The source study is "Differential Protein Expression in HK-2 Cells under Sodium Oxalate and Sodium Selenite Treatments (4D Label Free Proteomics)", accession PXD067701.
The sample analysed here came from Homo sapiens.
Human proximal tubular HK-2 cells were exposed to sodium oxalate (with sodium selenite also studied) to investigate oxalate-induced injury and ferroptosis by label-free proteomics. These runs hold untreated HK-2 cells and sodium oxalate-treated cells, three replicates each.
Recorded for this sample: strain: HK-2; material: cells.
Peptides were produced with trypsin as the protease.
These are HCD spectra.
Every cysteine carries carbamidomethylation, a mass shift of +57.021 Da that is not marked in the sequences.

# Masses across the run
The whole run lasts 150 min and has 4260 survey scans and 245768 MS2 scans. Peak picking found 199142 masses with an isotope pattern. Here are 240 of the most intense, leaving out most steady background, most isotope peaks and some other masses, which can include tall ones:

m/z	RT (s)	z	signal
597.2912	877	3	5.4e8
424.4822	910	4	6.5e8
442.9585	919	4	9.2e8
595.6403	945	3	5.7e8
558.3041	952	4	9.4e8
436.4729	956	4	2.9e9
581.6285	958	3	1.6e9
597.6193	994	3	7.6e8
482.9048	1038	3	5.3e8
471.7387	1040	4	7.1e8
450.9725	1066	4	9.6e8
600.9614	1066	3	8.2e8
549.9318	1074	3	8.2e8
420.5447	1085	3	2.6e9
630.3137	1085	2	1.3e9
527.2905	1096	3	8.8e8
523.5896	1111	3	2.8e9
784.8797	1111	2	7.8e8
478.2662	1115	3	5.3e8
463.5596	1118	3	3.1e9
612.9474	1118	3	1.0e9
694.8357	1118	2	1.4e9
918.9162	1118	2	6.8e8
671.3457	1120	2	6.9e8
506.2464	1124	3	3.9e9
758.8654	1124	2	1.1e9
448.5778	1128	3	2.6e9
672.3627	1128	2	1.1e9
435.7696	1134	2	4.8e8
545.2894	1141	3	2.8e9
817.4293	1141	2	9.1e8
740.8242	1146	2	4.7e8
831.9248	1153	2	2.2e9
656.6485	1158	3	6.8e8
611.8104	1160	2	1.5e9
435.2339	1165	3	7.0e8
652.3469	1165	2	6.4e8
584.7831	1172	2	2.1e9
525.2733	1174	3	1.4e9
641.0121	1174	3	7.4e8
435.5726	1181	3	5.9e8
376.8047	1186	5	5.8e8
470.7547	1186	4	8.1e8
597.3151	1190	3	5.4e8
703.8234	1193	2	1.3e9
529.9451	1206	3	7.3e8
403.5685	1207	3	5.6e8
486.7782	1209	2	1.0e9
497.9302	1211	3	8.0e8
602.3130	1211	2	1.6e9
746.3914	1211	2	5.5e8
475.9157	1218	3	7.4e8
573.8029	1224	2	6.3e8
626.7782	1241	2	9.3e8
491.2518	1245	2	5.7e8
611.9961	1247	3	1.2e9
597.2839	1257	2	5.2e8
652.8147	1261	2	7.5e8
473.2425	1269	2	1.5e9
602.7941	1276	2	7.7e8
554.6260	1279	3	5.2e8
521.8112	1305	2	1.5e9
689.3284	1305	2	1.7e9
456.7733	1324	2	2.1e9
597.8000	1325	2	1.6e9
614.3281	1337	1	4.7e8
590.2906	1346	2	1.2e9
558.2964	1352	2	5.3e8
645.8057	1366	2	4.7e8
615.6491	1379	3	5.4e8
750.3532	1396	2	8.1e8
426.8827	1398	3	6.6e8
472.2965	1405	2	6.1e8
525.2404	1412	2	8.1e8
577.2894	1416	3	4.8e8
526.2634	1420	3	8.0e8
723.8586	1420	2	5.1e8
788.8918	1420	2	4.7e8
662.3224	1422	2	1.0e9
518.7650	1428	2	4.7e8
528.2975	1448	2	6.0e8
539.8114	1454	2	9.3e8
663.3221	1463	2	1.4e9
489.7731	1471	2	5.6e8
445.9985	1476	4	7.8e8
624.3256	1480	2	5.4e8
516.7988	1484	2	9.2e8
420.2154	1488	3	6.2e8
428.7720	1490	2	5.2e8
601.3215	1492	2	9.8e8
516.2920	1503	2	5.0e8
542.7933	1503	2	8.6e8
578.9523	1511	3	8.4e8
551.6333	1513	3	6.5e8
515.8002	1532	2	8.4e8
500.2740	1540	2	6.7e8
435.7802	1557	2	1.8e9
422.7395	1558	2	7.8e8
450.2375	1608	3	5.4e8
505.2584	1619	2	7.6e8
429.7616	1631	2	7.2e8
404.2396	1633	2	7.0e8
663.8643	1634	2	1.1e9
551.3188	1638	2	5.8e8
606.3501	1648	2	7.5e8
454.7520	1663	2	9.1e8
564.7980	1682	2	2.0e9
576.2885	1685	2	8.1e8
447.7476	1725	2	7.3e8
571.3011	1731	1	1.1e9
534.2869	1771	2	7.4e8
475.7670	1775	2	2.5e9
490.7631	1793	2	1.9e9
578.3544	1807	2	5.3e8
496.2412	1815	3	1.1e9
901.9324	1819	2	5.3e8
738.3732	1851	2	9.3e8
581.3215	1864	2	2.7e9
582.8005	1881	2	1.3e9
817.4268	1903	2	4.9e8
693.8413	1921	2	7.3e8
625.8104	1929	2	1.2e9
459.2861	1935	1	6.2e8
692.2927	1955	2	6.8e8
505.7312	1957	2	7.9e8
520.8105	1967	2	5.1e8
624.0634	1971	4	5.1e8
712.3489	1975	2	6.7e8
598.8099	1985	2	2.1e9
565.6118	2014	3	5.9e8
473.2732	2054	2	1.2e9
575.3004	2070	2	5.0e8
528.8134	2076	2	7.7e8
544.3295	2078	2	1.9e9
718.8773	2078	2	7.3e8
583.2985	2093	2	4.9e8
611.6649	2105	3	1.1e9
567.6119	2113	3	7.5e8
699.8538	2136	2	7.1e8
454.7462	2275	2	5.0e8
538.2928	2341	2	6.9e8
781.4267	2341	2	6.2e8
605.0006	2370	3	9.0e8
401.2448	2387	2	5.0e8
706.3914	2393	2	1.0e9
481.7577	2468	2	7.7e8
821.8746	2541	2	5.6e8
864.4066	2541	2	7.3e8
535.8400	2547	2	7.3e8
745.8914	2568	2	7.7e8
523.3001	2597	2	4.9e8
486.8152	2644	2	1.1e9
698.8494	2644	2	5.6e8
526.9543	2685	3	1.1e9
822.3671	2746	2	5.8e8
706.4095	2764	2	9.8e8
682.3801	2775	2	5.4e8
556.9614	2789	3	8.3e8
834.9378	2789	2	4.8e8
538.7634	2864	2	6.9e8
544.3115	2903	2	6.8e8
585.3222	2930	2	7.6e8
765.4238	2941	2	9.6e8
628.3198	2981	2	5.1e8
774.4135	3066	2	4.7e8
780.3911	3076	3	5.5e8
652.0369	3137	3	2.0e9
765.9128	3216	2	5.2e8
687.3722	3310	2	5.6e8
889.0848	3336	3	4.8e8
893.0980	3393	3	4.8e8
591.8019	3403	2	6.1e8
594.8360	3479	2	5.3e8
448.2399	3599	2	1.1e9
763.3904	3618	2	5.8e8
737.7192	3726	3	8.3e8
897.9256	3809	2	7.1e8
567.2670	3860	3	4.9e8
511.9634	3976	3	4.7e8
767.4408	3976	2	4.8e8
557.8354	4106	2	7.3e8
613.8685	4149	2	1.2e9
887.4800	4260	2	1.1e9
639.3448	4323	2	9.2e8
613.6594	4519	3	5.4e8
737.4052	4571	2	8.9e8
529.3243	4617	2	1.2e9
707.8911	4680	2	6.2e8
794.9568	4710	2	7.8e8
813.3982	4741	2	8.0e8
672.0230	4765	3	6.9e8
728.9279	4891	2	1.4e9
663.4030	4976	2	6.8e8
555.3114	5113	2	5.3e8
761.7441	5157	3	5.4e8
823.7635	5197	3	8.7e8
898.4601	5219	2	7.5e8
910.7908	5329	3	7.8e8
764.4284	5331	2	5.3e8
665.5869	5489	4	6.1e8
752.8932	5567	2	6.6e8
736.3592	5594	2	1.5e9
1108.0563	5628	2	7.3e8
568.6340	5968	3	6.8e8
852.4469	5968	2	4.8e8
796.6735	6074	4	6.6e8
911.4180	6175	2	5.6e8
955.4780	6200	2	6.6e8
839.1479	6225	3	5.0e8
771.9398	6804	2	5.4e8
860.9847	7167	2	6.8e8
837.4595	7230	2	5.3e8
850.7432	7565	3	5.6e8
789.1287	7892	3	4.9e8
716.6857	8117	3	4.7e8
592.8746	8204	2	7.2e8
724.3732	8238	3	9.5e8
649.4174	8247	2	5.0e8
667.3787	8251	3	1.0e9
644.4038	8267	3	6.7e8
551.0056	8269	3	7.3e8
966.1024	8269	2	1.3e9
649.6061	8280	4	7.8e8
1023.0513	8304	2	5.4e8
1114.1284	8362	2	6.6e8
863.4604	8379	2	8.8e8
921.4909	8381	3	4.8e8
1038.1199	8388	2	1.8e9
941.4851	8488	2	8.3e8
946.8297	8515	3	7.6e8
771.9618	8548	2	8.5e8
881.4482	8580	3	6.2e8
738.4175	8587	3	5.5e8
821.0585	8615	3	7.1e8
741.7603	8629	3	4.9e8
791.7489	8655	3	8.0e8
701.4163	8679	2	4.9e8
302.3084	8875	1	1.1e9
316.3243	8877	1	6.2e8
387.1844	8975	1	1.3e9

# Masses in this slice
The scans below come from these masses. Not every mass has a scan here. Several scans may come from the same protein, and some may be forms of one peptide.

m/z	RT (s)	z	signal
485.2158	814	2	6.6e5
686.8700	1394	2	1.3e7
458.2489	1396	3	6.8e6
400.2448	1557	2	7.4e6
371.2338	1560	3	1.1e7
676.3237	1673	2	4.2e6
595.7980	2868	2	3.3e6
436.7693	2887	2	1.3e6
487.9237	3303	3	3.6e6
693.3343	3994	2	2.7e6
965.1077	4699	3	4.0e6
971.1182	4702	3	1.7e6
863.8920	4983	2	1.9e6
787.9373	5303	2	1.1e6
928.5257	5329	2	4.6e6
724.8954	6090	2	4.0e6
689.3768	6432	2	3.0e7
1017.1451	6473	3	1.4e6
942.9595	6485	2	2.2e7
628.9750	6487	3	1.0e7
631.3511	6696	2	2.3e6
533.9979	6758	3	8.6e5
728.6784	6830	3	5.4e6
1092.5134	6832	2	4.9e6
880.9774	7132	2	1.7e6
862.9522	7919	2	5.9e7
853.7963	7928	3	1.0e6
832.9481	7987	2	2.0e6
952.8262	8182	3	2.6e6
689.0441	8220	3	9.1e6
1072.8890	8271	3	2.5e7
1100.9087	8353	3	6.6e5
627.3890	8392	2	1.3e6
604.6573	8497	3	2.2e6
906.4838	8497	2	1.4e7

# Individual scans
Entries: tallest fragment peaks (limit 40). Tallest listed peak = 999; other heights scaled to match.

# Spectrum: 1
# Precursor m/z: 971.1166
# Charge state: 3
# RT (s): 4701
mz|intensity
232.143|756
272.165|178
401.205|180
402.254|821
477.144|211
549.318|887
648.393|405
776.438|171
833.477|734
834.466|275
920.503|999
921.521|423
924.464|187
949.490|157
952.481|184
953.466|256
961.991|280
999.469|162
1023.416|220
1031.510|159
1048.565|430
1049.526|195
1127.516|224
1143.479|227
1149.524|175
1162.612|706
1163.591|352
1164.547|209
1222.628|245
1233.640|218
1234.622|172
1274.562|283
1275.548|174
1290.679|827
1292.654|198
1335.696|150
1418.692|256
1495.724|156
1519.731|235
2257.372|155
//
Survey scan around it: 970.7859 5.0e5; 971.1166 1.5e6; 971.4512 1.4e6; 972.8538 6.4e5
Marked peaks: y2+ +GR at 232.143 | y4+ +GL at 402.254 | y5+ +F at 549.318 | y6+ +V at 648.393 | y7+ +Q at 776.438 | y8+ +G at 833.477 | y9+ +S at 920.503 | y10+ +Q at 1048.565 | y11+ +N at 1162.612 | y12+ +A at 1233.640 | y13+ +G at 1290.679 | y14+ +Q at 1418.692 | b4+ at 477.144 | b9+ at 1023.416 | y10-NH3+ at 1031.510 | y19-NH3++ at 999.469 | y22-H2O++ at 1164.547
Leading candidate: CDNSSMSLQM[Oxidation]GYTQGANQSGQVFGLGR selected as M+2, 0.45; else CDNSSM[Oxidation]SLQMGYTQGANQSGQVFGLGR selected as M+2, 0.45
Same sequence; the site is what is uncertain.
Protein: Calponin-2 (CNN2, Q99439)

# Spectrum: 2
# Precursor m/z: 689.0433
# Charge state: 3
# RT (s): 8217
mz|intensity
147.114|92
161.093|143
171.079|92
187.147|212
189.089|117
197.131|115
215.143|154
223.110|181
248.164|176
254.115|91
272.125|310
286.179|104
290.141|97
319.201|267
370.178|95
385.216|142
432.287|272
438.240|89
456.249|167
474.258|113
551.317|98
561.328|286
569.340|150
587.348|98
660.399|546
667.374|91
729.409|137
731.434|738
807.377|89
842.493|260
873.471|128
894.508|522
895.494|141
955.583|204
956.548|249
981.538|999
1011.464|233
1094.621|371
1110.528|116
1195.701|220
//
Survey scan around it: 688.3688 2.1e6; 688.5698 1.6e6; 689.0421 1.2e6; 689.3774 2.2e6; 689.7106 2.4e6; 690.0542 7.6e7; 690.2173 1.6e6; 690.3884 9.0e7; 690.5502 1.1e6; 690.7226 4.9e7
Marked peaks: y7+ at 807.377 | y9+ +GF at 1011.464 | y10+ +V at 1110.528 | b5++ at 286.179 | b7+ +SA at 729.409 | b8+ +L at 842.493 | b9+ +I at 955.583
Leading candidate: RPFGISALIVGFDFDGTPR, 0.90
Protein: Proteasome subunit alpha type-7 (PSMA7, O14818)

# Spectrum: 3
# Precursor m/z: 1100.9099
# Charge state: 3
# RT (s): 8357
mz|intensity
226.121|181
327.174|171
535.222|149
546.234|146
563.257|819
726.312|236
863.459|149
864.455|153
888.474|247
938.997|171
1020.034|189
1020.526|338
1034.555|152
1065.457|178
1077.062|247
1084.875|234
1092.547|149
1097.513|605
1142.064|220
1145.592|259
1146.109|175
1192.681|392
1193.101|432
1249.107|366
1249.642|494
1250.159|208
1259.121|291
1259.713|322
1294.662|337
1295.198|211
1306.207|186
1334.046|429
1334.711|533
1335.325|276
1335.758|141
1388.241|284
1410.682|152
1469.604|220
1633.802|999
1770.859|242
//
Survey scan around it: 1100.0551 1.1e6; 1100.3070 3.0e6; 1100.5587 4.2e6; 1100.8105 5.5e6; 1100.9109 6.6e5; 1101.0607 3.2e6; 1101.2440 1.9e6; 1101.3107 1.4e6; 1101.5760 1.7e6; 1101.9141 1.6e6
Marked peaks: y7+ at 863.459 | y10+ +CLI at 1249.642 | y14+ at 1633.802 | y15+ +H at 1770.859 | y20++ at 1142.064 | y22++ +LT at 1249.107 | b21-H2O++ at 1097.513 | y7+ 13C at 864.455
Leading candidate: NTFGDVGLLTGDVQLHPEASCLIMTTEILR, 0.60
Protein: Superkiller complex protein 2 (SKIC2, Q15477), if the peptide is right

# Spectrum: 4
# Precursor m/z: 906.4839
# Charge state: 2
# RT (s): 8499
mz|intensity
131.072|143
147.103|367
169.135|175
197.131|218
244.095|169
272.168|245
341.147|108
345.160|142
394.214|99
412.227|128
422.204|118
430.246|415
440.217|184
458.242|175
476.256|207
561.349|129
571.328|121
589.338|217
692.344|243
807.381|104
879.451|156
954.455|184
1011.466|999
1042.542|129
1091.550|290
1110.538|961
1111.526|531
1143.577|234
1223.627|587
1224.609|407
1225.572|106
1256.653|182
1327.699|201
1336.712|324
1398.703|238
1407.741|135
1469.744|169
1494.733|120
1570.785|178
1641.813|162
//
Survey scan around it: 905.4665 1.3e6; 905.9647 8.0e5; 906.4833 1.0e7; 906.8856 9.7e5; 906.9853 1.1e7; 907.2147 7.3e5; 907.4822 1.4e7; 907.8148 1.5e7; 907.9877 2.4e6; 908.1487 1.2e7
Compared with scan 2, the neutral mass is about 253.15 Da lighter. Shared peaks include scan 2's y7+, y9+ and y10+. Shifted by that mass: that scan's b7+ to 476.256 (b5+ here), b8+ to 589.338 (b6+ here).
Marked peaks: y4+ at 430.246 | y6+ +FD at 692.344 | y7+ +D at 807.381 | y8+ +F at 954.455 | y9+ +G at 1011.466 | y10+ +V at 1110.538 | y11+ +I at 1223.627 | y12+ +L at 1336.712 | y13+ +A at 1407.741 | b5+ at 476.256 | b6+ +L at 589.338 | y4-H2O+ at 412.227 | b5-H2O+ at 458.242 | b6-H2O+ at 571.328 | a6+ at 561.349
Leading candidate: FGISALIVGFDFDGTPR, 0.99
Protein: Proteasome subunit alpha type-7 (PSMA7, O14818)

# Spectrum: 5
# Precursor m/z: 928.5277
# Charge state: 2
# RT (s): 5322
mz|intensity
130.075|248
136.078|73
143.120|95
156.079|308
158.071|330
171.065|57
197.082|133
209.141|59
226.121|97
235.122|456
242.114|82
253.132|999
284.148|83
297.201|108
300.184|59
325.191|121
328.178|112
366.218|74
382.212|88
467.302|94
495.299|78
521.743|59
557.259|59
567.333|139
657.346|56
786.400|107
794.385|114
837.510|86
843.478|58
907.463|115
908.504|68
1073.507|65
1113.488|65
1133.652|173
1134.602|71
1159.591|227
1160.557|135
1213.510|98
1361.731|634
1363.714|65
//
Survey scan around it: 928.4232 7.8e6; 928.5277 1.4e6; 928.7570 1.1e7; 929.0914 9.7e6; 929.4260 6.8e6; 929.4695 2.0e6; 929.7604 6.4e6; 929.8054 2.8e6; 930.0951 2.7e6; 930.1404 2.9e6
Marked peaks: y9+ at 837.510 | y12+ +PQA at 1133.652 | y12++ at 567.333 | y14+ +PM at 1361.731 | y18++ at 843.478 | b6+ at 495.299 | a2+ at 143.120 | a6+ at 467.302 | int(PAG) at 226.121 | int(PAGV) at 325.191
Leading candidate: GIPAGVPMPQAPAGLAGPVR, 0.60
Protein: Small nuclear ribonucleoprotein-associated proteins B and B' (SNRPB, P14678), if the peptide is right

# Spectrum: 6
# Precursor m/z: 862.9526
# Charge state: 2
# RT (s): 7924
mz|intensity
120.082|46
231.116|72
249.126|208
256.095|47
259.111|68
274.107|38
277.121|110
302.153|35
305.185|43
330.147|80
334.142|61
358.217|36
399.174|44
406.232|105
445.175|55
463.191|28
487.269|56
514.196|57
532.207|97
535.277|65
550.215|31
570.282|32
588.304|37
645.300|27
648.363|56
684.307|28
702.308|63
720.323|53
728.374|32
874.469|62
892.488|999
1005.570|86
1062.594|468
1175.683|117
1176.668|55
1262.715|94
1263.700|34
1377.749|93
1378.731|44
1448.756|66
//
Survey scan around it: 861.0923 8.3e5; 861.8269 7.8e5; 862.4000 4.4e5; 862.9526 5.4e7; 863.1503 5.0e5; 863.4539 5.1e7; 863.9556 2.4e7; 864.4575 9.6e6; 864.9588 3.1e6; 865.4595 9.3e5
Marked peaks: y3+ +SAK at 305.185 | y4+ +T at 406.232 | y5+ +E at 535.277 | y6+ +L at 648.363 | y8+ +PF at 892.488 | y9+ +I at 1005.570 | y10+ +G at 1062.594 | y11+ +L at 1175.683 | y12+ +S at 1262.715 | y13+ +D at 1377.749 | y14+ +A at 1448.756 | b2+ +EF at 277.121 | b4+ +AD at 463.191 | b5+ +S at 550.215 | b7+ +LG at 720.323 | y8-H2O+ at 874.469 | b2-H2O+ at 259.111 | b3-H2O+ at 330.147 | b4-H2O+ at 445.175 | b5-H2O+ at 532.207 | b6-H2O+ at 645.300 | b7-H2O+ at 702.308 | a2+ at 249.126 | int(ADS-H2O) at 256.095 | int(ADS) at 274.107 | int(FAD) at 334.142 | int(IPF) at 358.217 | imm. F at 120.082
Leading candidate: EFADSLGIPFLETSAK, 0.99
Protein: Ras-related protein Rab-1A (RAB1A, P62820) (or a close relative)

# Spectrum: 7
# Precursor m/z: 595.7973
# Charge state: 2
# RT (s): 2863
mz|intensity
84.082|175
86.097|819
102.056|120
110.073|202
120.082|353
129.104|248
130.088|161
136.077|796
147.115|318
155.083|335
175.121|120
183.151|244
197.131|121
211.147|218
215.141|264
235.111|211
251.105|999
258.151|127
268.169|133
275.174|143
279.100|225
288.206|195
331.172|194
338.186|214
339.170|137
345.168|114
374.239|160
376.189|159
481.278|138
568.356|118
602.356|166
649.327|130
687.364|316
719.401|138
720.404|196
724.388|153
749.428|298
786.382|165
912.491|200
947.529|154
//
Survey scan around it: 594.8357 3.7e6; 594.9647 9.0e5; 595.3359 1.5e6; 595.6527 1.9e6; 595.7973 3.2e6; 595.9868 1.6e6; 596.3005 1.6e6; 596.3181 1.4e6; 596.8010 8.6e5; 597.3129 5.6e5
Marked peaks: y1+ +K at 147.115 | y2+ +Q at 275.174 | y3+ +V at 374.239 | y5+ +EV at 602.356 | y6+ +F at 749.428 | y7+ +Y at 912.491 | b2+ +DY at 279.100 | y1-H2O+ at 129.104 | y1-NH3+ at 130.088 | y2-NH3+ at 258.151 | a2+ at 251.105 | int(FEV) at 376.189 | imm. K-NH3 at 84.082 | imm. E at 102.056 | imm. F at 120.082 | imm. Y at 136.077
Leading candidate: DYYFEVVQK, 0.99
Protein: Copine-3 (CPNE3, O75131)

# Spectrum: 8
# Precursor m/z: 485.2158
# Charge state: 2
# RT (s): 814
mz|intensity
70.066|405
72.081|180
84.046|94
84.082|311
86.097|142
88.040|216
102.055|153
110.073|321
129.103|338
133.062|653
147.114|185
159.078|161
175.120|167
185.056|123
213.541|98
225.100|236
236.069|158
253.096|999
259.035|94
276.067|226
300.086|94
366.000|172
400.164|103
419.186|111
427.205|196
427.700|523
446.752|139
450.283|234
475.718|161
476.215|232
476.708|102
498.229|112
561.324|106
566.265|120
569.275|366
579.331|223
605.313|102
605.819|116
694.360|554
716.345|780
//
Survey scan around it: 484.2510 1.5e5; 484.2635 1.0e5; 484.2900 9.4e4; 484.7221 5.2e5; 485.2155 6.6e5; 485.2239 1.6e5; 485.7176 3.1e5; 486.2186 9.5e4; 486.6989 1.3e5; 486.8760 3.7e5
Marked peaks: y1+ +K at 147.114 | y3+ +FR at 450.283 | y4+ +E at 579.331 | y5+ +D at 694.360 | y6++ +C at 427.700 | b2+ +DC at 276.067 | y1-H2O+ at 129.103 | y4-H2O+ at 561.324 | y6-NH3++ at 419.186 | a1+ at 88.040 | parent-H2O++ at 476.215 | imm. E-H2O at 84.046 | imm. K-NH3 at 84.082 | imm. E at 102.055
Leading candidate: DCDEFRK, 0.99
Protein: Small nuclear ribonucleoprotein-associated proteins B and B' (SNRPB, P14678) (or a close relative)

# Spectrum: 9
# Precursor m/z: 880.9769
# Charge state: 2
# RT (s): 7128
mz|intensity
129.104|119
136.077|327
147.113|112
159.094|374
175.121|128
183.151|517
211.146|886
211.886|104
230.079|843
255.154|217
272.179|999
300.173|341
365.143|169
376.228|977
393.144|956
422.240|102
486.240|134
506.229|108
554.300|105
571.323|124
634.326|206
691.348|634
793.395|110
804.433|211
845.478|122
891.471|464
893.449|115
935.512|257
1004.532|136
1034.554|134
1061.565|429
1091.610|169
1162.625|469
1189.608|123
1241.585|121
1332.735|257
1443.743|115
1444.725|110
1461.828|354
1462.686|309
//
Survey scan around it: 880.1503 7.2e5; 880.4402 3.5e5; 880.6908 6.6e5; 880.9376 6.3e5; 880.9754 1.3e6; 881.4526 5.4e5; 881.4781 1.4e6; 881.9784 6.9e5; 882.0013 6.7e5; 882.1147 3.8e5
Marked peaks: y1+ +K at 147.113 | y3+ +FQ at 422.240 | y5+ +PD at 634.326 | y6+ +G at 691.348 | y7+ +I at 804.433 | y8+ +S at 891.471 | y9+ +L at 1004.532 | y10+ +G at 1061.565 | y11+ +T at 1162.625 | y13+ +GL at 1332.735 | b2+ +WI at 300.173 | b4+ +EG at 486.240 | y1-H2O+ at 129.104 | y14-H2O+ at 1443.743 | y14-NH3+ at 1444.725 | a2+ at 272.179 | imm. W at 159.094
Leading candidate: WIEGLTGLSIGPDFQK, 0.99
Protein: Calponin-2 (CNN2, Q99439)

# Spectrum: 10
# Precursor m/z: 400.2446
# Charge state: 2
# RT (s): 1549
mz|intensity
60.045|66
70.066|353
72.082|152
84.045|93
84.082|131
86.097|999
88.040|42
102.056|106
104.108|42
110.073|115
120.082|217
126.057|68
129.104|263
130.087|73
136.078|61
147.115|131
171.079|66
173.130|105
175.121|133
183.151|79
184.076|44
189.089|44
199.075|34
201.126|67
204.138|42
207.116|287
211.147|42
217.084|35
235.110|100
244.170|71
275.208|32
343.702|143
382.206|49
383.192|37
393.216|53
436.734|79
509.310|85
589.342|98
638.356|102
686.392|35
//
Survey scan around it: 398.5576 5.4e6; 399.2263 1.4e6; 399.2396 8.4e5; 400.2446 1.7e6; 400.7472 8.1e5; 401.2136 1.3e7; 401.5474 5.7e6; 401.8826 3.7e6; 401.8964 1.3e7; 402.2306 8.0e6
Marked peaks: y1+ +K at 147.115 | y2+ +P at 244.170 | y5+ +PTF at 589.342 | y6+ +P at 686.392 | y6++ at 343.702 | b2+ +LP at 211.147 | y1-H2O+ at 129.104 | y1-NH3+ at 130.087 | a2+ at 183.151 | imm. P at 70.066 | imm. K-NH3 at 84.082 | imm. L/I at 86.097 | imm. F at 120.082
Leading candidate: LPPTFPK, 0.90
Protein: Phosphoribosylformylglycinamidine synthase (PFAS, O15067)

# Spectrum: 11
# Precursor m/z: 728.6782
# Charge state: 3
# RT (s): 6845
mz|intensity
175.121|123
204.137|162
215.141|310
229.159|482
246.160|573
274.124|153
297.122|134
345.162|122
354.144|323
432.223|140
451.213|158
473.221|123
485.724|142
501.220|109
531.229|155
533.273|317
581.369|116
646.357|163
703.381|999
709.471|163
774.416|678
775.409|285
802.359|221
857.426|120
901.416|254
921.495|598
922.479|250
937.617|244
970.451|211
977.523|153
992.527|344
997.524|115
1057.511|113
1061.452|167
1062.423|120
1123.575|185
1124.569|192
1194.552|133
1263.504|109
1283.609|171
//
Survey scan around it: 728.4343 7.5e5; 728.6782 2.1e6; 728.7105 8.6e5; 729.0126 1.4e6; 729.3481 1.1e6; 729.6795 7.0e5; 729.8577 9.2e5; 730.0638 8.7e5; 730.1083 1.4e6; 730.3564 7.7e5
Marked peaks: y1+ +R at 175.121 | y2+ +A at 246.160 | y4+ +AD at 432.223 | y5+ +T at 533.273 | y6+ +L at 646.357 | y7+ +G at 703.381 | y8+ +A at 774.416 | y9+ +F at 921.495 | y10+ +A at 992.527 | y11+ +M at 1123.575 | y12+ +C at 1283.609 | b2+ +IC at 274.124 | b3+ +A at 345.162 | b7+ at 802.359 | b8+ +V at 901.416 | b9+ +C at 1061.452 | int(LT) at 215.141 | y11+ 13C at 1124.569
Leading candidate: ICALDDNVCMAFAGLTADAR, 0.99
Protein: Proteasome subunit alpha type-7 (PSMA7, O14818)

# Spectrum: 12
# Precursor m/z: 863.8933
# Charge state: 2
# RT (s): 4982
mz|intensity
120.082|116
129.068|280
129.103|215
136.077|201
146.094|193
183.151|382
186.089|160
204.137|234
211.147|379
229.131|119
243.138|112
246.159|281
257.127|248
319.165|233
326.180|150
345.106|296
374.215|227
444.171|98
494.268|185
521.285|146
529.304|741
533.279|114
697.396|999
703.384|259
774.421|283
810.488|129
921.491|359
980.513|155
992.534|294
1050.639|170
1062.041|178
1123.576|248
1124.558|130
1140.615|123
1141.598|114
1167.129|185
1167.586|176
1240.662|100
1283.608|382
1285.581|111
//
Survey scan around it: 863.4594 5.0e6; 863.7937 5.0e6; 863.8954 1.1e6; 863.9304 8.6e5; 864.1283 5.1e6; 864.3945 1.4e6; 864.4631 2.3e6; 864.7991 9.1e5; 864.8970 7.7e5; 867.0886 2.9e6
Against scan 11, the neutral mass is about 457.24 Da lighter. Recurring here: that scan's y2+, y5+, y7+, y8+, y9+, y10+, y11+ and y12+. Moved by the same mass: that scan's b8+ to 444.171 (b4+ here).
Marked peaks: y2+ +AR at 246.159 | y5+ +TAD at 533.279 | y7+ +GL at 703.384 | y8+ +A at 774.421 | y9+ +F at 921.491 | y10+ +A at 992.534 | y11+ +M at 1123.576 | y12+ +C at 1283.608 | b3+ +DDN at 345.106 | b4+ +V at 444.171 | y2-NH3+ at 229.131 | imm. F at 120.082
Leading candidate: DDNVCMAFAGLTADAR, 0.99
Protein: Proteasome subunit alpha type-7 (PSMA7, O14818)

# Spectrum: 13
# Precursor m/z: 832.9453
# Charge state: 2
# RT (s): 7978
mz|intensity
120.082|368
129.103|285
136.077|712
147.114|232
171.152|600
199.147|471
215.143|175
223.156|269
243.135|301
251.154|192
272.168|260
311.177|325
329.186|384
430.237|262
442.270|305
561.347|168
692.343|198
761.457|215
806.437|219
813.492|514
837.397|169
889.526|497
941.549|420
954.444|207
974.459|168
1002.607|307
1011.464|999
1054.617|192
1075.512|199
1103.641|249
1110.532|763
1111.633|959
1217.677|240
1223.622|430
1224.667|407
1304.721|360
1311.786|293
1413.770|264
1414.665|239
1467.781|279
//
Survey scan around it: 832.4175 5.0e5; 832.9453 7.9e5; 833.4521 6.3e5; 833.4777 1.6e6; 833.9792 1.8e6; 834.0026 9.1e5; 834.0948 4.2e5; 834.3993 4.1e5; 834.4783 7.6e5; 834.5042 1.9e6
Compared with scan 4, this peptide measures about 147.08 Da lighter. Recurring here: scan 4's y4+, y6+, y8+, y9+, y10+ and y11+. Shifted by that mass: that scan's b5+ to 329.186 (b4+ here), b6+ to 442.270 (b5+ here).
Marked peaks: y4+ at 430.237 | y6+ +FD at 692.343 | y8+ +FD at 954.444 | y9+ +G at 1011.464 | y10+ +V at 1110.532 | y11+ +I at 1223.622 | b4+ at 329.186 | b5+ +L at 442.270 | b4-H2O+ at 311.177 | imm. F at 120.082
Leading candidate: GISALIVGFDFDGTPR, 0.99
Protein: Proteasome subunit alpha type-7 (PSMA7, O14818)

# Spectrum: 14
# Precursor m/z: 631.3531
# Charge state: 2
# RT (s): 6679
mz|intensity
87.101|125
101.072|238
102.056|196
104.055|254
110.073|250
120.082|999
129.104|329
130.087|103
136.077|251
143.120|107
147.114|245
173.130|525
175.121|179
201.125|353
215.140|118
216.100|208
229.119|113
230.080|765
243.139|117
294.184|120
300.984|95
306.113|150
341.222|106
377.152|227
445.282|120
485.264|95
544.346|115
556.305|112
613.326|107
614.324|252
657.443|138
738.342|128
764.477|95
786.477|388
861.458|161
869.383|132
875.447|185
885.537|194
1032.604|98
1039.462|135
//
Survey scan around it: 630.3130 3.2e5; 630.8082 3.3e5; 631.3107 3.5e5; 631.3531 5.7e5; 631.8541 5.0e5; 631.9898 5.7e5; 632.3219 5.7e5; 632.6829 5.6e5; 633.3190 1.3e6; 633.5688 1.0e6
Marked peaks: y1+ +K at 147.114 | y4+ +ANL at 445.282 | y5+ +V at 544.346 | y6+ +L at 657.443 | y7+ +E at 786.477 | y8+ +V at 885.537 | y9+ +F at 1032.604 | b2+ +DN at 230.080 | b3+ +F at 377.152 | y1-H2O+ at 129.104 | y1-NH3+ at 130.087 | imm. E at 102.056 | imm. F at 120.082
Leading candidate: DNFVELVANLK, 0.99
Protein: Programmed cell death 6-interacting protein (PDCD6IP, Q8WUM4)

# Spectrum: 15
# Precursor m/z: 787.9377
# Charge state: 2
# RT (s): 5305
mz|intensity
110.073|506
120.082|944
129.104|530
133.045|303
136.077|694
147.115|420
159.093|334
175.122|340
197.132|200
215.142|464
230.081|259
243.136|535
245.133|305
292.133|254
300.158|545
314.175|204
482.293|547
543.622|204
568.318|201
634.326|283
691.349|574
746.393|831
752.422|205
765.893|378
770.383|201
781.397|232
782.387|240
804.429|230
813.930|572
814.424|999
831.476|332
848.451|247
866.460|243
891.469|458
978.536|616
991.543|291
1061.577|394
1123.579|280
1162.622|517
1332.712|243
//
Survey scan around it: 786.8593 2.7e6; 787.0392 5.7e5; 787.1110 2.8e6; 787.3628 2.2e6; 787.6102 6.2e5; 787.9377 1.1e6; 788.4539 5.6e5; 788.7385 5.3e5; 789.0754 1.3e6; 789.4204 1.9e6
Relative to scan 9, this peptide measures about 186.08 Da lighter. The peaks in common include scan 9's y1+, y5+, y6+, y7+, y8+, y10+ and y11+. Moved by the same mass: that scan's b4+ to 300.158 (b3+ here).
Marked peaks: y1+ +K at 147.115 | y5+ at 634.326 | y6+ +G at 691.349 | y7+ +I at 804.429 | y8+ +S at 891.469 | y10+ +GL at 1061.577 | y11+ +T at 1162.622 | b2+ +IE at 243.136 | b3+ +G at 300.158 | y1-H2O+ at 129.104 | a2+ at 215.142 | imm. F at 120.082
Leading candidate: IEGLTGLSIGPDFQK, 0.99
Protein: Calponin-2 (CNN2, Q99439)

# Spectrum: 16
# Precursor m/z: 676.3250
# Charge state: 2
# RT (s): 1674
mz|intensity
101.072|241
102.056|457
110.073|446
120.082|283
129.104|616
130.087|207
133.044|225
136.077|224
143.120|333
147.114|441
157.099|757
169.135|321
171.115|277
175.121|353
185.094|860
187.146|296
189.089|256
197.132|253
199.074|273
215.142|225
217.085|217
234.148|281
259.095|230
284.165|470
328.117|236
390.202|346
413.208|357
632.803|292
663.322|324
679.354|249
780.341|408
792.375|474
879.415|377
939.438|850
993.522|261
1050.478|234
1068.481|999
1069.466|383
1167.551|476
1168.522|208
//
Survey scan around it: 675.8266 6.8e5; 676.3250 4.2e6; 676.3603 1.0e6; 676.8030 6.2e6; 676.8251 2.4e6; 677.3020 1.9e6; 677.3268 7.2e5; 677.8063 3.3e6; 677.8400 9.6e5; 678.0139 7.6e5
Marked peaks: y1+ +K at 147.114 | y3+ +NE at 390.202 | y5+ +CI at 663.322 | y7+ +FE at 939.438 | y8+ +E at 1068.481 | y9+ +V at 1167.551 | y10++ +P at 632.803 | b2+ +SP at 185.094 | b3+ +V at 284.165 | b4+ +E at 413.208 | y1-H2O+ at 129.104 | y1-NH3+ at 130.087 | y8-H2O+ at 1050.478 | a2+ at 157.099 | int(PV-CO) at 169.135 | int(PV) at 197.132 | imm. E at 102.056 | imm. F at 120.082 | imm. C(cam) at 133.044
Leading candidate: SPVEFECINEK, 0.99
Protein: Copine-3 (CPNE3, O75131)

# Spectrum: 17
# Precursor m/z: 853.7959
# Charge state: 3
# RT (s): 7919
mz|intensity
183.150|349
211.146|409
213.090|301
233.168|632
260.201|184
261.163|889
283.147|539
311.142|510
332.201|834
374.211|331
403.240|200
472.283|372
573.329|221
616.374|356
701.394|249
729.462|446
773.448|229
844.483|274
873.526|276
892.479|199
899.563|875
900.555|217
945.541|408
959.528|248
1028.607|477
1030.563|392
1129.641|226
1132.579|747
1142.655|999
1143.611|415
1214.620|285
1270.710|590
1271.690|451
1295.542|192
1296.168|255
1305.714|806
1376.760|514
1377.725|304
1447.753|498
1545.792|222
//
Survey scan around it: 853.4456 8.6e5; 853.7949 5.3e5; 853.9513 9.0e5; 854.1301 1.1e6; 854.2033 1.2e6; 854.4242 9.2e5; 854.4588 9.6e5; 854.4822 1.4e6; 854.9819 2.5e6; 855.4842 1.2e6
Marked peaks: y2+ +LK at 260.201 | y4+ +PD at 472.283 | y5+ +T at 573.329 | y7+ +TV at 773.448 | y8+ +A at 844.483 | y9+ +T at 945.541 | y12+ +PDI at 1270.710 | b10+ at 959.528 | b11+ +A at 1030.563 | b12+ +V at 1129.641
Leading candidate: APGSLVISAYAVCPDITATVTPDLK, 0.90
Protein: Phosphoribosylformylglycinamidine synthase (PFAS, O15067)
Further peaks fit a co-eluting peptide: LFAAYNEGIINLLEK (2+), giving b2+ at 261.163 | b3+ at 332.201 | b4+ at 403.240 | y5+ at 616.374 | y6+ at 729.462 | y8+ at 899.563 | y9+ at 1028.607 | y10+ at 1142.655 | y11+ at 1305.714 | y12+ at 1376.760

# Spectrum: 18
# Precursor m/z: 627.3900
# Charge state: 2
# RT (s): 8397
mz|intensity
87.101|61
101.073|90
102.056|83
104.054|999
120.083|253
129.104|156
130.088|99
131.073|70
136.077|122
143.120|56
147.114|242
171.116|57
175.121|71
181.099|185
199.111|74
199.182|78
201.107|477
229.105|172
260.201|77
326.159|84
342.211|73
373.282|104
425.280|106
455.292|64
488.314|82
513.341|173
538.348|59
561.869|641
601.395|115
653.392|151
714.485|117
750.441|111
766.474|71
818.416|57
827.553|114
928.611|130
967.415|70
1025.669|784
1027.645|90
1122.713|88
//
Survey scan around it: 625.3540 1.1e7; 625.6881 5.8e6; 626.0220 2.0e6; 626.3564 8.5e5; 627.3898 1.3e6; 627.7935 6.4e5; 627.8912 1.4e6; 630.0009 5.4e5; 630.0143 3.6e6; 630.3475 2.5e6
Marked peaks: y1+ +K at 147.114 | y2+ +L at 260.201 | y3+ +L at 373.282 | y4+ +D at 488.314 | y5+ +I at 601.395 | y6+ +L at 714.485 | y7+ +I at 827.553 | y8+ +T at 928.611 | y9+ +P at 1025.669 | y9++ at 513.341 | y10+ +P at 1122.713 | y10++ at 561.869 | b2+ +MP at 229.105 | b3+ +P at 326.159 | b7+ at 766.474 | y1-H2O+ at 129.104 | y1-NH3+ at 130.088 | a2+ at 201.107 | int(PT-CO) at 171.116 | int(PT-H2O) at 181.099 | int(PT) at 199.111 | int(PTIL) at 425.280 | int(ILID) at 455.292 | int(PTILID) at 653.392 | imm. M at 104.054
Leading candidate: MPPTILIDLLK, 0.99
Protein: Condensin-2 complex subunit G2 (NCAPG2, Q86XI2)

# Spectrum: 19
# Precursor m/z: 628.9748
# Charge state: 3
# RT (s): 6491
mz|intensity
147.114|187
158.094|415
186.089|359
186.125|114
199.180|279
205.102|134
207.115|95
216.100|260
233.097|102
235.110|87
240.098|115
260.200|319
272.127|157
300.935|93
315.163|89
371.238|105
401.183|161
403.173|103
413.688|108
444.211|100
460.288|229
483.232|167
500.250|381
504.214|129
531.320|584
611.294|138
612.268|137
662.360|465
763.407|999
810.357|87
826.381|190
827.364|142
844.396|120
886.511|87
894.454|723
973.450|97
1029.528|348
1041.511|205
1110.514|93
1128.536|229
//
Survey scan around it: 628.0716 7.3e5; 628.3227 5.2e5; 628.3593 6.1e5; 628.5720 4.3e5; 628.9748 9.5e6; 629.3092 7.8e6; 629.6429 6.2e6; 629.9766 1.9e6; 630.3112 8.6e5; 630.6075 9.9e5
Marked peaks: y1+ +K at 147.114 | y2+ +I at 260.200 | y4+ +AE at 460.288 | y5+ +A at 531.320 | y6+ +M at 662.360 | y7+ +T at 763.407 | y8+ +M at 894.454 | y9+ +F at 1041.511 | y10+ +S at 1128.536 | b2+ +NA at 186.089 | b4+ +TN at 401.183 | b5+ +V at 500.250 | b8+ +EQS at 844.396 | y3-H2O+ at 371.238 | b5-NH3+ at 483.232 | b6-H2O+ at 611.294 | b6-NH3+ at 612.268 | b8-H2O+ at 826.381 | b8-NH3+ at 827.364 | b9-H2O+ at 973.450 | a2+ at 158.094 | int(MT-CO) at 205.102 | int(SF-CO) at 207.115 | int(TN) at 216.100 | int(MT) at 233.097 | int(SF) at 235.110 | int(AAE) at 272.127 | int(TNVE) at 444.211
Leading candidate: NATNVEQSFMTMAAEIK, 0.99
Protein: Ras-related protein Rab-1A (RAB1A, P62820)

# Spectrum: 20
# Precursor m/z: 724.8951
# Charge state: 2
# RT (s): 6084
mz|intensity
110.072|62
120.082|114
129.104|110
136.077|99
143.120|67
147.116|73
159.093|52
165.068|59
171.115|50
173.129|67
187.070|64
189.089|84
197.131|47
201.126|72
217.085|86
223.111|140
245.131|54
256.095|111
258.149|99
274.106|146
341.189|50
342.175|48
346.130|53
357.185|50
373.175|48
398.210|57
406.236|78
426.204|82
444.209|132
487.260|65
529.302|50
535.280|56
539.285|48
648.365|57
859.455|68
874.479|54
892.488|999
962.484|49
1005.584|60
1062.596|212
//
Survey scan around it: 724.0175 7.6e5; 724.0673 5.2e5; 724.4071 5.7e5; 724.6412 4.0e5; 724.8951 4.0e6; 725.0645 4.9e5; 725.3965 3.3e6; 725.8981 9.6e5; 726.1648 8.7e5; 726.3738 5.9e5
Relative to scan 6, the neutral mass is about 276.12 Da lighter. The peaks in common include that scan's y4+, y5+, y6+, y8+, y9+ and y10+. Shifted by that mass: that scan's b4+ to 187.070 (b2+ here), b5+ to 274.106 (b3+ here), b7+ to 444.209 (b5+ here).
Marked peaks: y1+ +K at 147.116 | y4+ +TSA at 406.236 | y5+ +E at 535.280 | y6+ +L at 648.365 | y8+ +PF at 892.488 | y9+ +I at 1005.584 | y10+ +G at 1062.596 | b2+ +AD at 187.070 | b3+ +S at 274.106 | b5+ +LG at 444.209 | y1-H2O+ at 129.104 | y2-NH3+ at 201.126 | y8-H2O+ at 874.479 | b3-H2O+ at 256.095 | b5-H2O+ at 426.204 | b6-H2O+ at 539.285 | int(LG-CO) at 143.120 | int(LG) at 171.115 | int(TS) at 189.089 | int(PF) at 245.131 | int(SLG) at 258.149 | int(DSLG) at 373.175 | int(PFLE) at 487.260 | imm. F at 120.082
Leading candidate: ADSLGIPFLETSAK, 0.99
Protein: Ras-related protein Rab-1A (RAB1A, P62820) (or a close relative)

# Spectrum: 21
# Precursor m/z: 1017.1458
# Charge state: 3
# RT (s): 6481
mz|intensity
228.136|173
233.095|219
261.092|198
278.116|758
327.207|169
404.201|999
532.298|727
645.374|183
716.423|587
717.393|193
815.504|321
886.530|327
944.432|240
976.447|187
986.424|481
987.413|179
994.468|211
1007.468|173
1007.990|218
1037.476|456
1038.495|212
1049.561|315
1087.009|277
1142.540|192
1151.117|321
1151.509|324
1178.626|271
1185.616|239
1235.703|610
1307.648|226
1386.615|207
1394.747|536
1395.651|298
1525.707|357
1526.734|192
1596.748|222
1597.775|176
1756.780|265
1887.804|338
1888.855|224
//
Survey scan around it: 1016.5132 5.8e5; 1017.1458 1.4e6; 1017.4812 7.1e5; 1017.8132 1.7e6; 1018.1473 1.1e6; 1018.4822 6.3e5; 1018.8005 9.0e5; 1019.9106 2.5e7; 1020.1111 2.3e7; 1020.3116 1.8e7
Marked peaks: y3+ +PCK at 404.201 | y4+ +K at 532.298 | y5+ +I at 645.374 | y6+ +A at 716.423 | y8+ +AV at 886.530 | y9+ +Y at 1049.561 | y10+ +E at 1178.626 | y11+ +E at 1307.648 | y14+ +AMS at 1596.748 | y15+ +C at 1756.780 | y16++ +M at 944.432 | y18++ +SV at 1037.476 | y19++ +V at 1087.009 | y25++ at 1386.615 | b2+ +YN at 278.116 | b9+ at 976.447 | y20-NH3++ at 1142.540 | b2-NH3+ at 261.092 | int(VQ) at 228.136
Leading candidate: YNAGEDVQVSVMCAMSEEYAVAIKPCK, 0.99
Protein: Eukaryotic translation initiation factor 5A-2 (EIF5A2, Q9GZV4)

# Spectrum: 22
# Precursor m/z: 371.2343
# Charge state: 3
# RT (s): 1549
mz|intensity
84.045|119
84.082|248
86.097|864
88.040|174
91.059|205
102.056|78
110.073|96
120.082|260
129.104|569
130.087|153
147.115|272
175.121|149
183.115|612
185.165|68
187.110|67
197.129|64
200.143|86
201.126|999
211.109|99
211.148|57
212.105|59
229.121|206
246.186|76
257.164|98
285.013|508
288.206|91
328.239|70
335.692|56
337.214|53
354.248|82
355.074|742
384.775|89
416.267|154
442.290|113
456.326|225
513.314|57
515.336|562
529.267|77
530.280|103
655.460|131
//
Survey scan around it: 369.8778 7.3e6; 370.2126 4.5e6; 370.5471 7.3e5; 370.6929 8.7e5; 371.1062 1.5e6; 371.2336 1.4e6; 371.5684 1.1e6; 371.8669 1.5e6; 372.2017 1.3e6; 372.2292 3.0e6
Marked peaks: y1+ +K at 147.115 | y2+ +V at 246.186 | y4+ +PL at 456.326 | y6+ +AK at 655.460 | y7++ +L at 384.775 | y8++ +D at 442.290 | b2+ +EV at 229.121 | y1-H2O+ at 129.104 | y1-NH3+ at 130.087 | b2-H2O+ at 211.109 | a1+ at 102.056 | a2+ at 201.126 | imm. E-H2O at 84.045 | imm. K-NH3 at 84.082 | imm. L/I at 86.097 | imm. D at 88.040
Leading candidate: EVDLAKPLVK, 0.99
Protein: Programmed cell death 6-interacting protein (PDCD6IP, Q8WUM4)

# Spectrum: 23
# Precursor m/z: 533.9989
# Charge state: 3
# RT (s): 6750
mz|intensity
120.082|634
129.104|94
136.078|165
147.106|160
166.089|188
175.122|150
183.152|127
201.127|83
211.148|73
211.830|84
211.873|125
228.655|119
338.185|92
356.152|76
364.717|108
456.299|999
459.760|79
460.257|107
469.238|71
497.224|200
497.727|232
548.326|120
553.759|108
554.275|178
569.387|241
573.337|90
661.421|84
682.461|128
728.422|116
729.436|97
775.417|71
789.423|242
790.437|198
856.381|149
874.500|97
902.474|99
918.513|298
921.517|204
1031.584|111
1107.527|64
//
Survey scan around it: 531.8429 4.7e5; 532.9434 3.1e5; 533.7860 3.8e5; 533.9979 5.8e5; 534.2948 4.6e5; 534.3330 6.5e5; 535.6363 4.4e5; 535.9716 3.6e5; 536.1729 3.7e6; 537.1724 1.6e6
Marked peaks: y1+ +R at 175.122 | y4+ +PAL at 456.299 | y4++ at 228.655 | y5+ +L at 569.387 | y6+ +L at 682.461 | b2+ +LS at 201.127 | b3+ +H at 338.185 | b5+ +PL at 548.326 | b6+ +L at 661.421 | b7+ +E at 790.437 | b8+ +Q at 918.513 | b8++ at 459.760 | b9+ +L at 1031.584
Leading candidate: LSHPLLEQLLPALR, 0.99
Protein: Condensin-2 complex subunit G2 (NCAPG2, Q86XI2)

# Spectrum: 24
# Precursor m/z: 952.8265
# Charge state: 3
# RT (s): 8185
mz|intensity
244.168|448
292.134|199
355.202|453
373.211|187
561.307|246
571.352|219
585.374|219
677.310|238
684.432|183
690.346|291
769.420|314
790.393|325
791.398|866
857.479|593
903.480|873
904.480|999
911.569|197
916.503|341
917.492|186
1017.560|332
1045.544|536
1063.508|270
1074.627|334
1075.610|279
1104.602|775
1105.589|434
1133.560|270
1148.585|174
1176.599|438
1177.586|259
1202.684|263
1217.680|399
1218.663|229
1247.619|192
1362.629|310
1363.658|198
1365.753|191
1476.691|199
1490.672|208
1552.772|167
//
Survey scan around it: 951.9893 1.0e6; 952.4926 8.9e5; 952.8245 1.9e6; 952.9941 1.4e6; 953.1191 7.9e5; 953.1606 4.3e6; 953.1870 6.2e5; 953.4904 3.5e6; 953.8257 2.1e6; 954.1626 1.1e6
Marked peaks: y5+ at 561.307 | y6+ +E at 690.346 | y7+ +T at 791.398 | y8+ +L at 904.480 | y9+ +L at 1017.560 | y10+ +S at 1104.602 | y11+ +L at 1217.680 | y14+ +DGY at 1552.772 | b5+ at 677.310 | b6+ +L at 790.393 | b7+ +I at 903.480 | b8+ +C at 1063.508 | b9+ +I at 1176.599 | b12+ +QDG at 1476.691 | b19++ at 1148.585 | int(YQ) at 292.134
Leading candidate: RNDYQLICIQDGYLSLLTETGEVR, 0.99
Protein: Eukaryotic translation initiation factor 5A-2 (EIF5A2, Q9GZV4)

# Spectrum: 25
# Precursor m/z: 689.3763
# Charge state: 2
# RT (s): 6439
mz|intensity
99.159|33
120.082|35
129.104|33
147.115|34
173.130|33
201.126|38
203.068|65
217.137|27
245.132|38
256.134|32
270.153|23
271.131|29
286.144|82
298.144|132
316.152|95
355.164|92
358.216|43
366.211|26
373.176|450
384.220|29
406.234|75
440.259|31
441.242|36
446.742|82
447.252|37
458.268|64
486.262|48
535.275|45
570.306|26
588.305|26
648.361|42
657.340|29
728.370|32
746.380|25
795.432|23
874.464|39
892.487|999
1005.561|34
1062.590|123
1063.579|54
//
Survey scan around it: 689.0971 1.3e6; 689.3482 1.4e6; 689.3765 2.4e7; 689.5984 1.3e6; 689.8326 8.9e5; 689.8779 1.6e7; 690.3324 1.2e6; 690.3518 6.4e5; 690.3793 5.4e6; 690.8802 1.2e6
Compared with scan 20, this peptide measures about 71.04 Da lighter. Recurring here: that scan's y1+, y4+, y5+, y6+, y8+, y9+ and y10+. Shifted by that mass: scan 20's b3+ to 203.068 (b2+ here), b5+ to 373.176 (b4+ here).
Marked peaks: y1+ +K at 147.115 | y4+ +TSA at 406.234 | y5+ +E at 535.275 | y6+ +L at 648.361 | y7+ +F at 795.432 | y8+ +P at 892.487 | y8++ at 446.742 | y9+ +I at 1005.561 | y10+ +G at 1062.590 | b2+ +DS at 203.068 | b3+ +L at 316.152 | b4+ +G at 373.176 | b5+ +I at 486.262 | y1-H2O+ at 129.104 | y2-NH3+ at 201.126 | y8-H2O+ at 874.464 | b3-H2O+ at 298.144 | b4-H2O+ at 355.164 | a5+ at 458.268 | int(PF-CO) at 217.137 | int(PF) at 245.132 | int(IPF) at 358.216 | int(PFLET) at 588.305 | imm. F at 120.082
Leading candidate: DSLGIPFLETSAK, 0.99
Protein: Ras-related protein Rab-1A (RAB1A, P62820) (or a close relative)

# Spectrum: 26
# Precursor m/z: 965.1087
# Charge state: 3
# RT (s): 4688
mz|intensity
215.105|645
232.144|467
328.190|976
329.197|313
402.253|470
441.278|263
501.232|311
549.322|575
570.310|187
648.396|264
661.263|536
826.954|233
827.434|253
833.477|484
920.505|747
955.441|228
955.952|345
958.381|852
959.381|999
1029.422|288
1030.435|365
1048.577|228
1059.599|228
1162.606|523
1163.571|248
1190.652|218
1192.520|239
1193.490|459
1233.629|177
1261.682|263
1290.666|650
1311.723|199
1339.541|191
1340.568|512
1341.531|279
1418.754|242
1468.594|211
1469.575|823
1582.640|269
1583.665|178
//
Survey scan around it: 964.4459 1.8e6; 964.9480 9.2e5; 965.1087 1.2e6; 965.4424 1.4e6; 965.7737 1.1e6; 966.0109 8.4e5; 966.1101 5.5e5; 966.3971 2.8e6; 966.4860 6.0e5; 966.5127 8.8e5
Marked peaks: y2+ +GR at 232.144 | y4+ +GL at 402.253 | y5+ +F at 549.322 | y6+ +V at 648.396 | y8+ +GQ at 833.477 | y9+ +S at 920.505 | y10+ +Q at 1048.577 | y11+ +N at 1162.606 | y12+ +A at 1233.629 | y13+ +G at 1290.666 | y14+ +Q at 1418.754
Leading candidate: CDNSSMSLQMGYTQGANQSGQVFGLGR, 0.90
Protein: Calponin-2 (CNN2, Q99439)

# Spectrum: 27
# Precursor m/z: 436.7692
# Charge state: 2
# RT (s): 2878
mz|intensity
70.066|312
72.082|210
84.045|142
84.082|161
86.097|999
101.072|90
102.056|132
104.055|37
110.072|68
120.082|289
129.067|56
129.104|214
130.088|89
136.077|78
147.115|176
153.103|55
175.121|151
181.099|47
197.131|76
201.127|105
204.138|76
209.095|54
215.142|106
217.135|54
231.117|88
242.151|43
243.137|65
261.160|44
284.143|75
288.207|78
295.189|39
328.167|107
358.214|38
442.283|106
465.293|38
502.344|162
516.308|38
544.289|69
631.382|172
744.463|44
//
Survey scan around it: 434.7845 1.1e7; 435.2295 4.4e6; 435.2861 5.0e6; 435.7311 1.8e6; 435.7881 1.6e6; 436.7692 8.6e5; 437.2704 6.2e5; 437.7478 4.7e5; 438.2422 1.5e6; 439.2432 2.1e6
Marked peaks: y1+ +R at 175.121 | y2+ +L at 288.207 | y4+ +TL at 502.344 | y5+ +E at 631.382 | y6+ +L at 744.463 | b2+ +GA at 129.067 | b3+ +L at 242.151 | a2+ at 101.072 | imm. E-H2O at 84.045 | imm. L/I at 86.097 | imm. E at 102.056
Leading candidate: GALETLLR, 0.98
Protein: Programmed cell death 6-interacting protein (PDCD6IP, Q8WUM4)

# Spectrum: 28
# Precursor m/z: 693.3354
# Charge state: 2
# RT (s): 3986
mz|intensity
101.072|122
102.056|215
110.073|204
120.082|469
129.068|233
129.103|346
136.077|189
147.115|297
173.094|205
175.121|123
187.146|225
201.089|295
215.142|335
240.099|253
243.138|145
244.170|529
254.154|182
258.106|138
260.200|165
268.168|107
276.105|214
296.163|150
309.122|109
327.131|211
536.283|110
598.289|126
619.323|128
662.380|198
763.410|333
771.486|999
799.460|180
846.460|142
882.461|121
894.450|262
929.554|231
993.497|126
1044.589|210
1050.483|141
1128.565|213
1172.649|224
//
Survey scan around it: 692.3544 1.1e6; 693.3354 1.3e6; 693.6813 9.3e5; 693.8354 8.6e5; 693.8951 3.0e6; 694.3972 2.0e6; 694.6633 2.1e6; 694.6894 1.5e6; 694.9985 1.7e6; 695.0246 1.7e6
Compared with scan 19, this peptide measures about 499.25 Da lighter. The peaks in common include scan 19's y1+, y2+, y7+ and y8+.
Marked peaks: y1+ +K at 147.115 | y2+ +I at 260.200 | y7+ at 763.410 | y8+ +M at 894.450 | y10+ +SF at 1128.565 | b2+ +EQ at 258.106 | y1-H2O+ at 129.103 | b2-H2O+ at 240.099 | b3-H2O+ at 327.131 | a1+ at 102.056 | imm. Q at 101.072 | imm. F at 120.082
Leading candidate: EQSFMTMAAEIK, 0.90
Protein: Ras-related protein Rab-1A (RAB1A, P62820)

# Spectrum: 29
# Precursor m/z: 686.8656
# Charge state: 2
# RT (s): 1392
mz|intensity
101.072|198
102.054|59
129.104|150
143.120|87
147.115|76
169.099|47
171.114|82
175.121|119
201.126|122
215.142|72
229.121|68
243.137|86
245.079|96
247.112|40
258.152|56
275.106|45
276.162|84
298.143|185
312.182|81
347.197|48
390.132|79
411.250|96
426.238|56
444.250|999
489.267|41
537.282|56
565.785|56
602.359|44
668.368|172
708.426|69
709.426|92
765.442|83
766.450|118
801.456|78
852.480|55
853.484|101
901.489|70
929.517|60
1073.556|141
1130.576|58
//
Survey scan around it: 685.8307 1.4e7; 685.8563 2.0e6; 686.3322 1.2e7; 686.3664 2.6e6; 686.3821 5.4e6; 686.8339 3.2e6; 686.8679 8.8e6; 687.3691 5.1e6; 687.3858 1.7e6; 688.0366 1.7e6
Marked peaks: y1+ +K at 147.115 | y2+ +E at 276.162 | y3+ +A at 347.197 | y6+ +LAA at 602.359 | y8+ +AQ at 801.456 | y9+ +Q at 929.517 | b2+ +DL at 229.121 | y1-H2O+ at 129.104 | b3-H2O+ at 298.143 | a2+ at 201.126 | imm. Q at 101.072
Leading candidate: DLSQQAQLAAAEK, 0.99
Protein: Nascent polypeptide-associated complex subunit alpha (NACA, Q13765) (or a close relative)

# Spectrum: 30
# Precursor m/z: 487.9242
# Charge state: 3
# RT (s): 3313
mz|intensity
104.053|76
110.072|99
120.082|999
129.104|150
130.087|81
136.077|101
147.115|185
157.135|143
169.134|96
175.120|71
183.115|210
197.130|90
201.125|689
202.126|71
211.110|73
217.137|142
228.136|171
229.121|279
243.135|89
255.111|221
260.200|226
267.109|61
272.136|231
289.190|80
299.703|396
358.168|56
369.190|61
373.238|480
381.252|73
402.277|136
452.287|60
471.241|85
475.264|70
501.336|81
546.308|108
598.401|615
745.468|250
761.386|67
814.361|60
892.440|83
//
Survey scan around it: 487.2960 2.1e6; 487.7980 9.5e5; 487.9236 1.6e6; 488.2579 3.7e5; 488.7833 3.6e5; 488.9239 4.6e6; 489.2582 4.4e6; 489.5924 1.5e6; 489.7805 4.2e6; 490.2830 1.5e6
Marked peaks: y1+ +R at 175.120 | y4+ +NVS at 475.264 | y5+ +A at 546.308 | y7+ +SQ at 761.386 | y8+ +M at 892.440 | b2+ +DI at 229.121 | b3+ +E at 358.168 | b4+ +L at 471.241 | b2-H2O+ at 211.110 | a2+ at 201.125 | imm. M at 104.053
Leading candidate: DIELVMSQANVSR, 0.90
Protein: Nascent polypeptide-associated complex subunit alpha (NACA, Q13765)

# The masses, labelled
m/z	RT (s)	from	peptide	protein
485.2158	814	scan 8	DCDEFRK	SNRPB (or a close relative)
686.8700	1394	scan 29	DLSQQAQLAAAEK	NACA (or a close relative)
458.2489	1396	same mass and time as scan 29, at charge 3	DLSQQAQLAAAEK	NACA (or a close relative)
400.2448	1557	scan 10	LPPTFPK	PFAS
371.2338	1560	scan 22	EVDLAKPLVK	PDCD6IP
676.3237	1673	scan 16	SPVEFECINEK	CPNE3
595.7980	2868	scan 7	DYYFEVVQK	CPNE3
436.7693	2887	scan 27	GALETLLR	PDCD6IP
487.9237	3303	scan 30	DIELVMSQANVSR	NACA
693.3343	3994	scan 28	EQSFMTMAAEIK	RAB1A
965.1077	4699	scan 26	CDNSSMSLQMGYTQGANQSGQVFGLGR	CNN2
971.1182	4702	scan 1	CDNSSMSLQM[Oxidation]GYTQGANQSGQVFGLGR selected as M+2 (site uncertain)	CNN2
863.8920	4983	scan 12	DDNVCMAFAGLTADAR	PSMA7
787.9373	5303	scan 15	IEGLTGLSIGPDFQK	CNN2
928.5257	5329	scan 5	GIPAGVPMPQAPAGLAGPVR (uncertain)	SNRPB, if the peptide is right
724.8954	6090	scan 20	ADSLGIPFLETSAK	RAB1A (or a close relative)
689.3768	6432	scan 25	DSLGIPFLETSAK	RAB1A (or a close relative)
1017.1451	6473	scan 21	YNAGEDVQVSVMCAMSEEYAVAIKPCK	EIF5A2
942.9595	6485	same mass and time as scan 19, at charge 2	NATNVEQSFMTMAAEIK	RAB1A
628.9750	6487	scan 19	NATNVEQSFMTMAAEIK	RAB1A
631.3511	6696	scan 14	DNFVELVANLK	PDCD6IP
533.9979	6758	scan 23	LSHPLLEQLLPALR	NCAPG2
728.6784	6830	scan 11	ICALDDNVCMAFAGLTADAR	PSMA7
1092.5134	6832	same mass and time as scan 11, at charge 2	ICALDDNVCMAFAGLTADAR	PSMA7
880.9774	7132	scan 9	WIEGLTGLSIGPDFQK	CNN2
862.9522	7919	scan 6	EFADSLGIPFLETSAK	RAB1A (or a close relative)
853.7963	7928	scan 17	APGSLVISAYAVCPDITATVTPDLK	PFAS
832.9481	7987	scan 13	GISALIVGFDFDGTPR	PSMA7
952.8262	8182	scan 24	RNDYQLICIQDGYLSLLTETGEVR	EIF5A2
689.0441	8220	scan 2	RPFGISALIVGFDFDGTPR	PSMA7
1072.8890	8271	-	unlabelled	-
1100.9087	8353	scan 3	NTFGDVGLLTGDVQLHPEASCLIMTTEILR (uncertain)	SKIC2, if the peptide is right
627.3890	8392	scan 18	MPPTILIDLLK	NCAPG2
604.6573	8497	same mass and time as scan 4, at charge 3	FGISALIVGFDFDGTPR	PSMA7
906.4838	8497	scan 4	FGISALIVGFDFDGTPR	PSMA7

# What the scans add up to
- Scans 1, 9, 15 and 26: 3 peptides of Calponin-2 (CNN2, Q99439). These scans cover residues 37-52 and 240-266 of its 309 residues.
- Scans 2, 4, 11, 12 and 13: 5 peptides of Proteasome subunit alpha type-7 (PSMA7, O14818). These scans cover residues 62-81 and 125-143 of its 248 residues.
- Scans 6, 19, 20, 25 and 28: 5 peptides of Ras-related protein Rab-1A (RAB1A, P62820). These scans cover residues 141-173 of its 205 residues. 3 of the peptides could also come from a close relative.
- Scans 7 and 16: 2 peptides of Copine-3 (CPNE3, O75131). These scans cover residues 66-74 and 243-253 of its 537 residues.
- Scans 10 and 17: 2 peptides of Phosphoribosylformylglycinamidine synthase (PFAS, O15067). These scans cover residues 819-843 and 1045-1051 of its 1338 residues.
- Scans 14, 22 and 27: 3 peptides of Programmed cell death 6-interacting protein (PDCD6IP, Q8WUM4). These scans cover residues 14-23, 63-70 and 661-671 of its 868 residues.
- Scans 18 and 23: 2 peptides of Condensin-2 complex subunit G2 (NCAPG2, Q86XI2). These scans cover residues 411-421 and 452-465 of its 1143 residues.
- Scans 21 and 24: 2 peptides of Eukaryotic translation initiation factor 5A-2 (EIF5A2, Q9GZV4). These scans cover residues 86-109 and 127-153 of its 153 residues.
- Scans 29 and 30: 2 peptides of Nascent polypeptide-associated complex subunit alpha (NACA, Q13765). These scans cover residues 130-142 and 180-192 of its 215 residues. 1 of the peptides could also come from a close relative.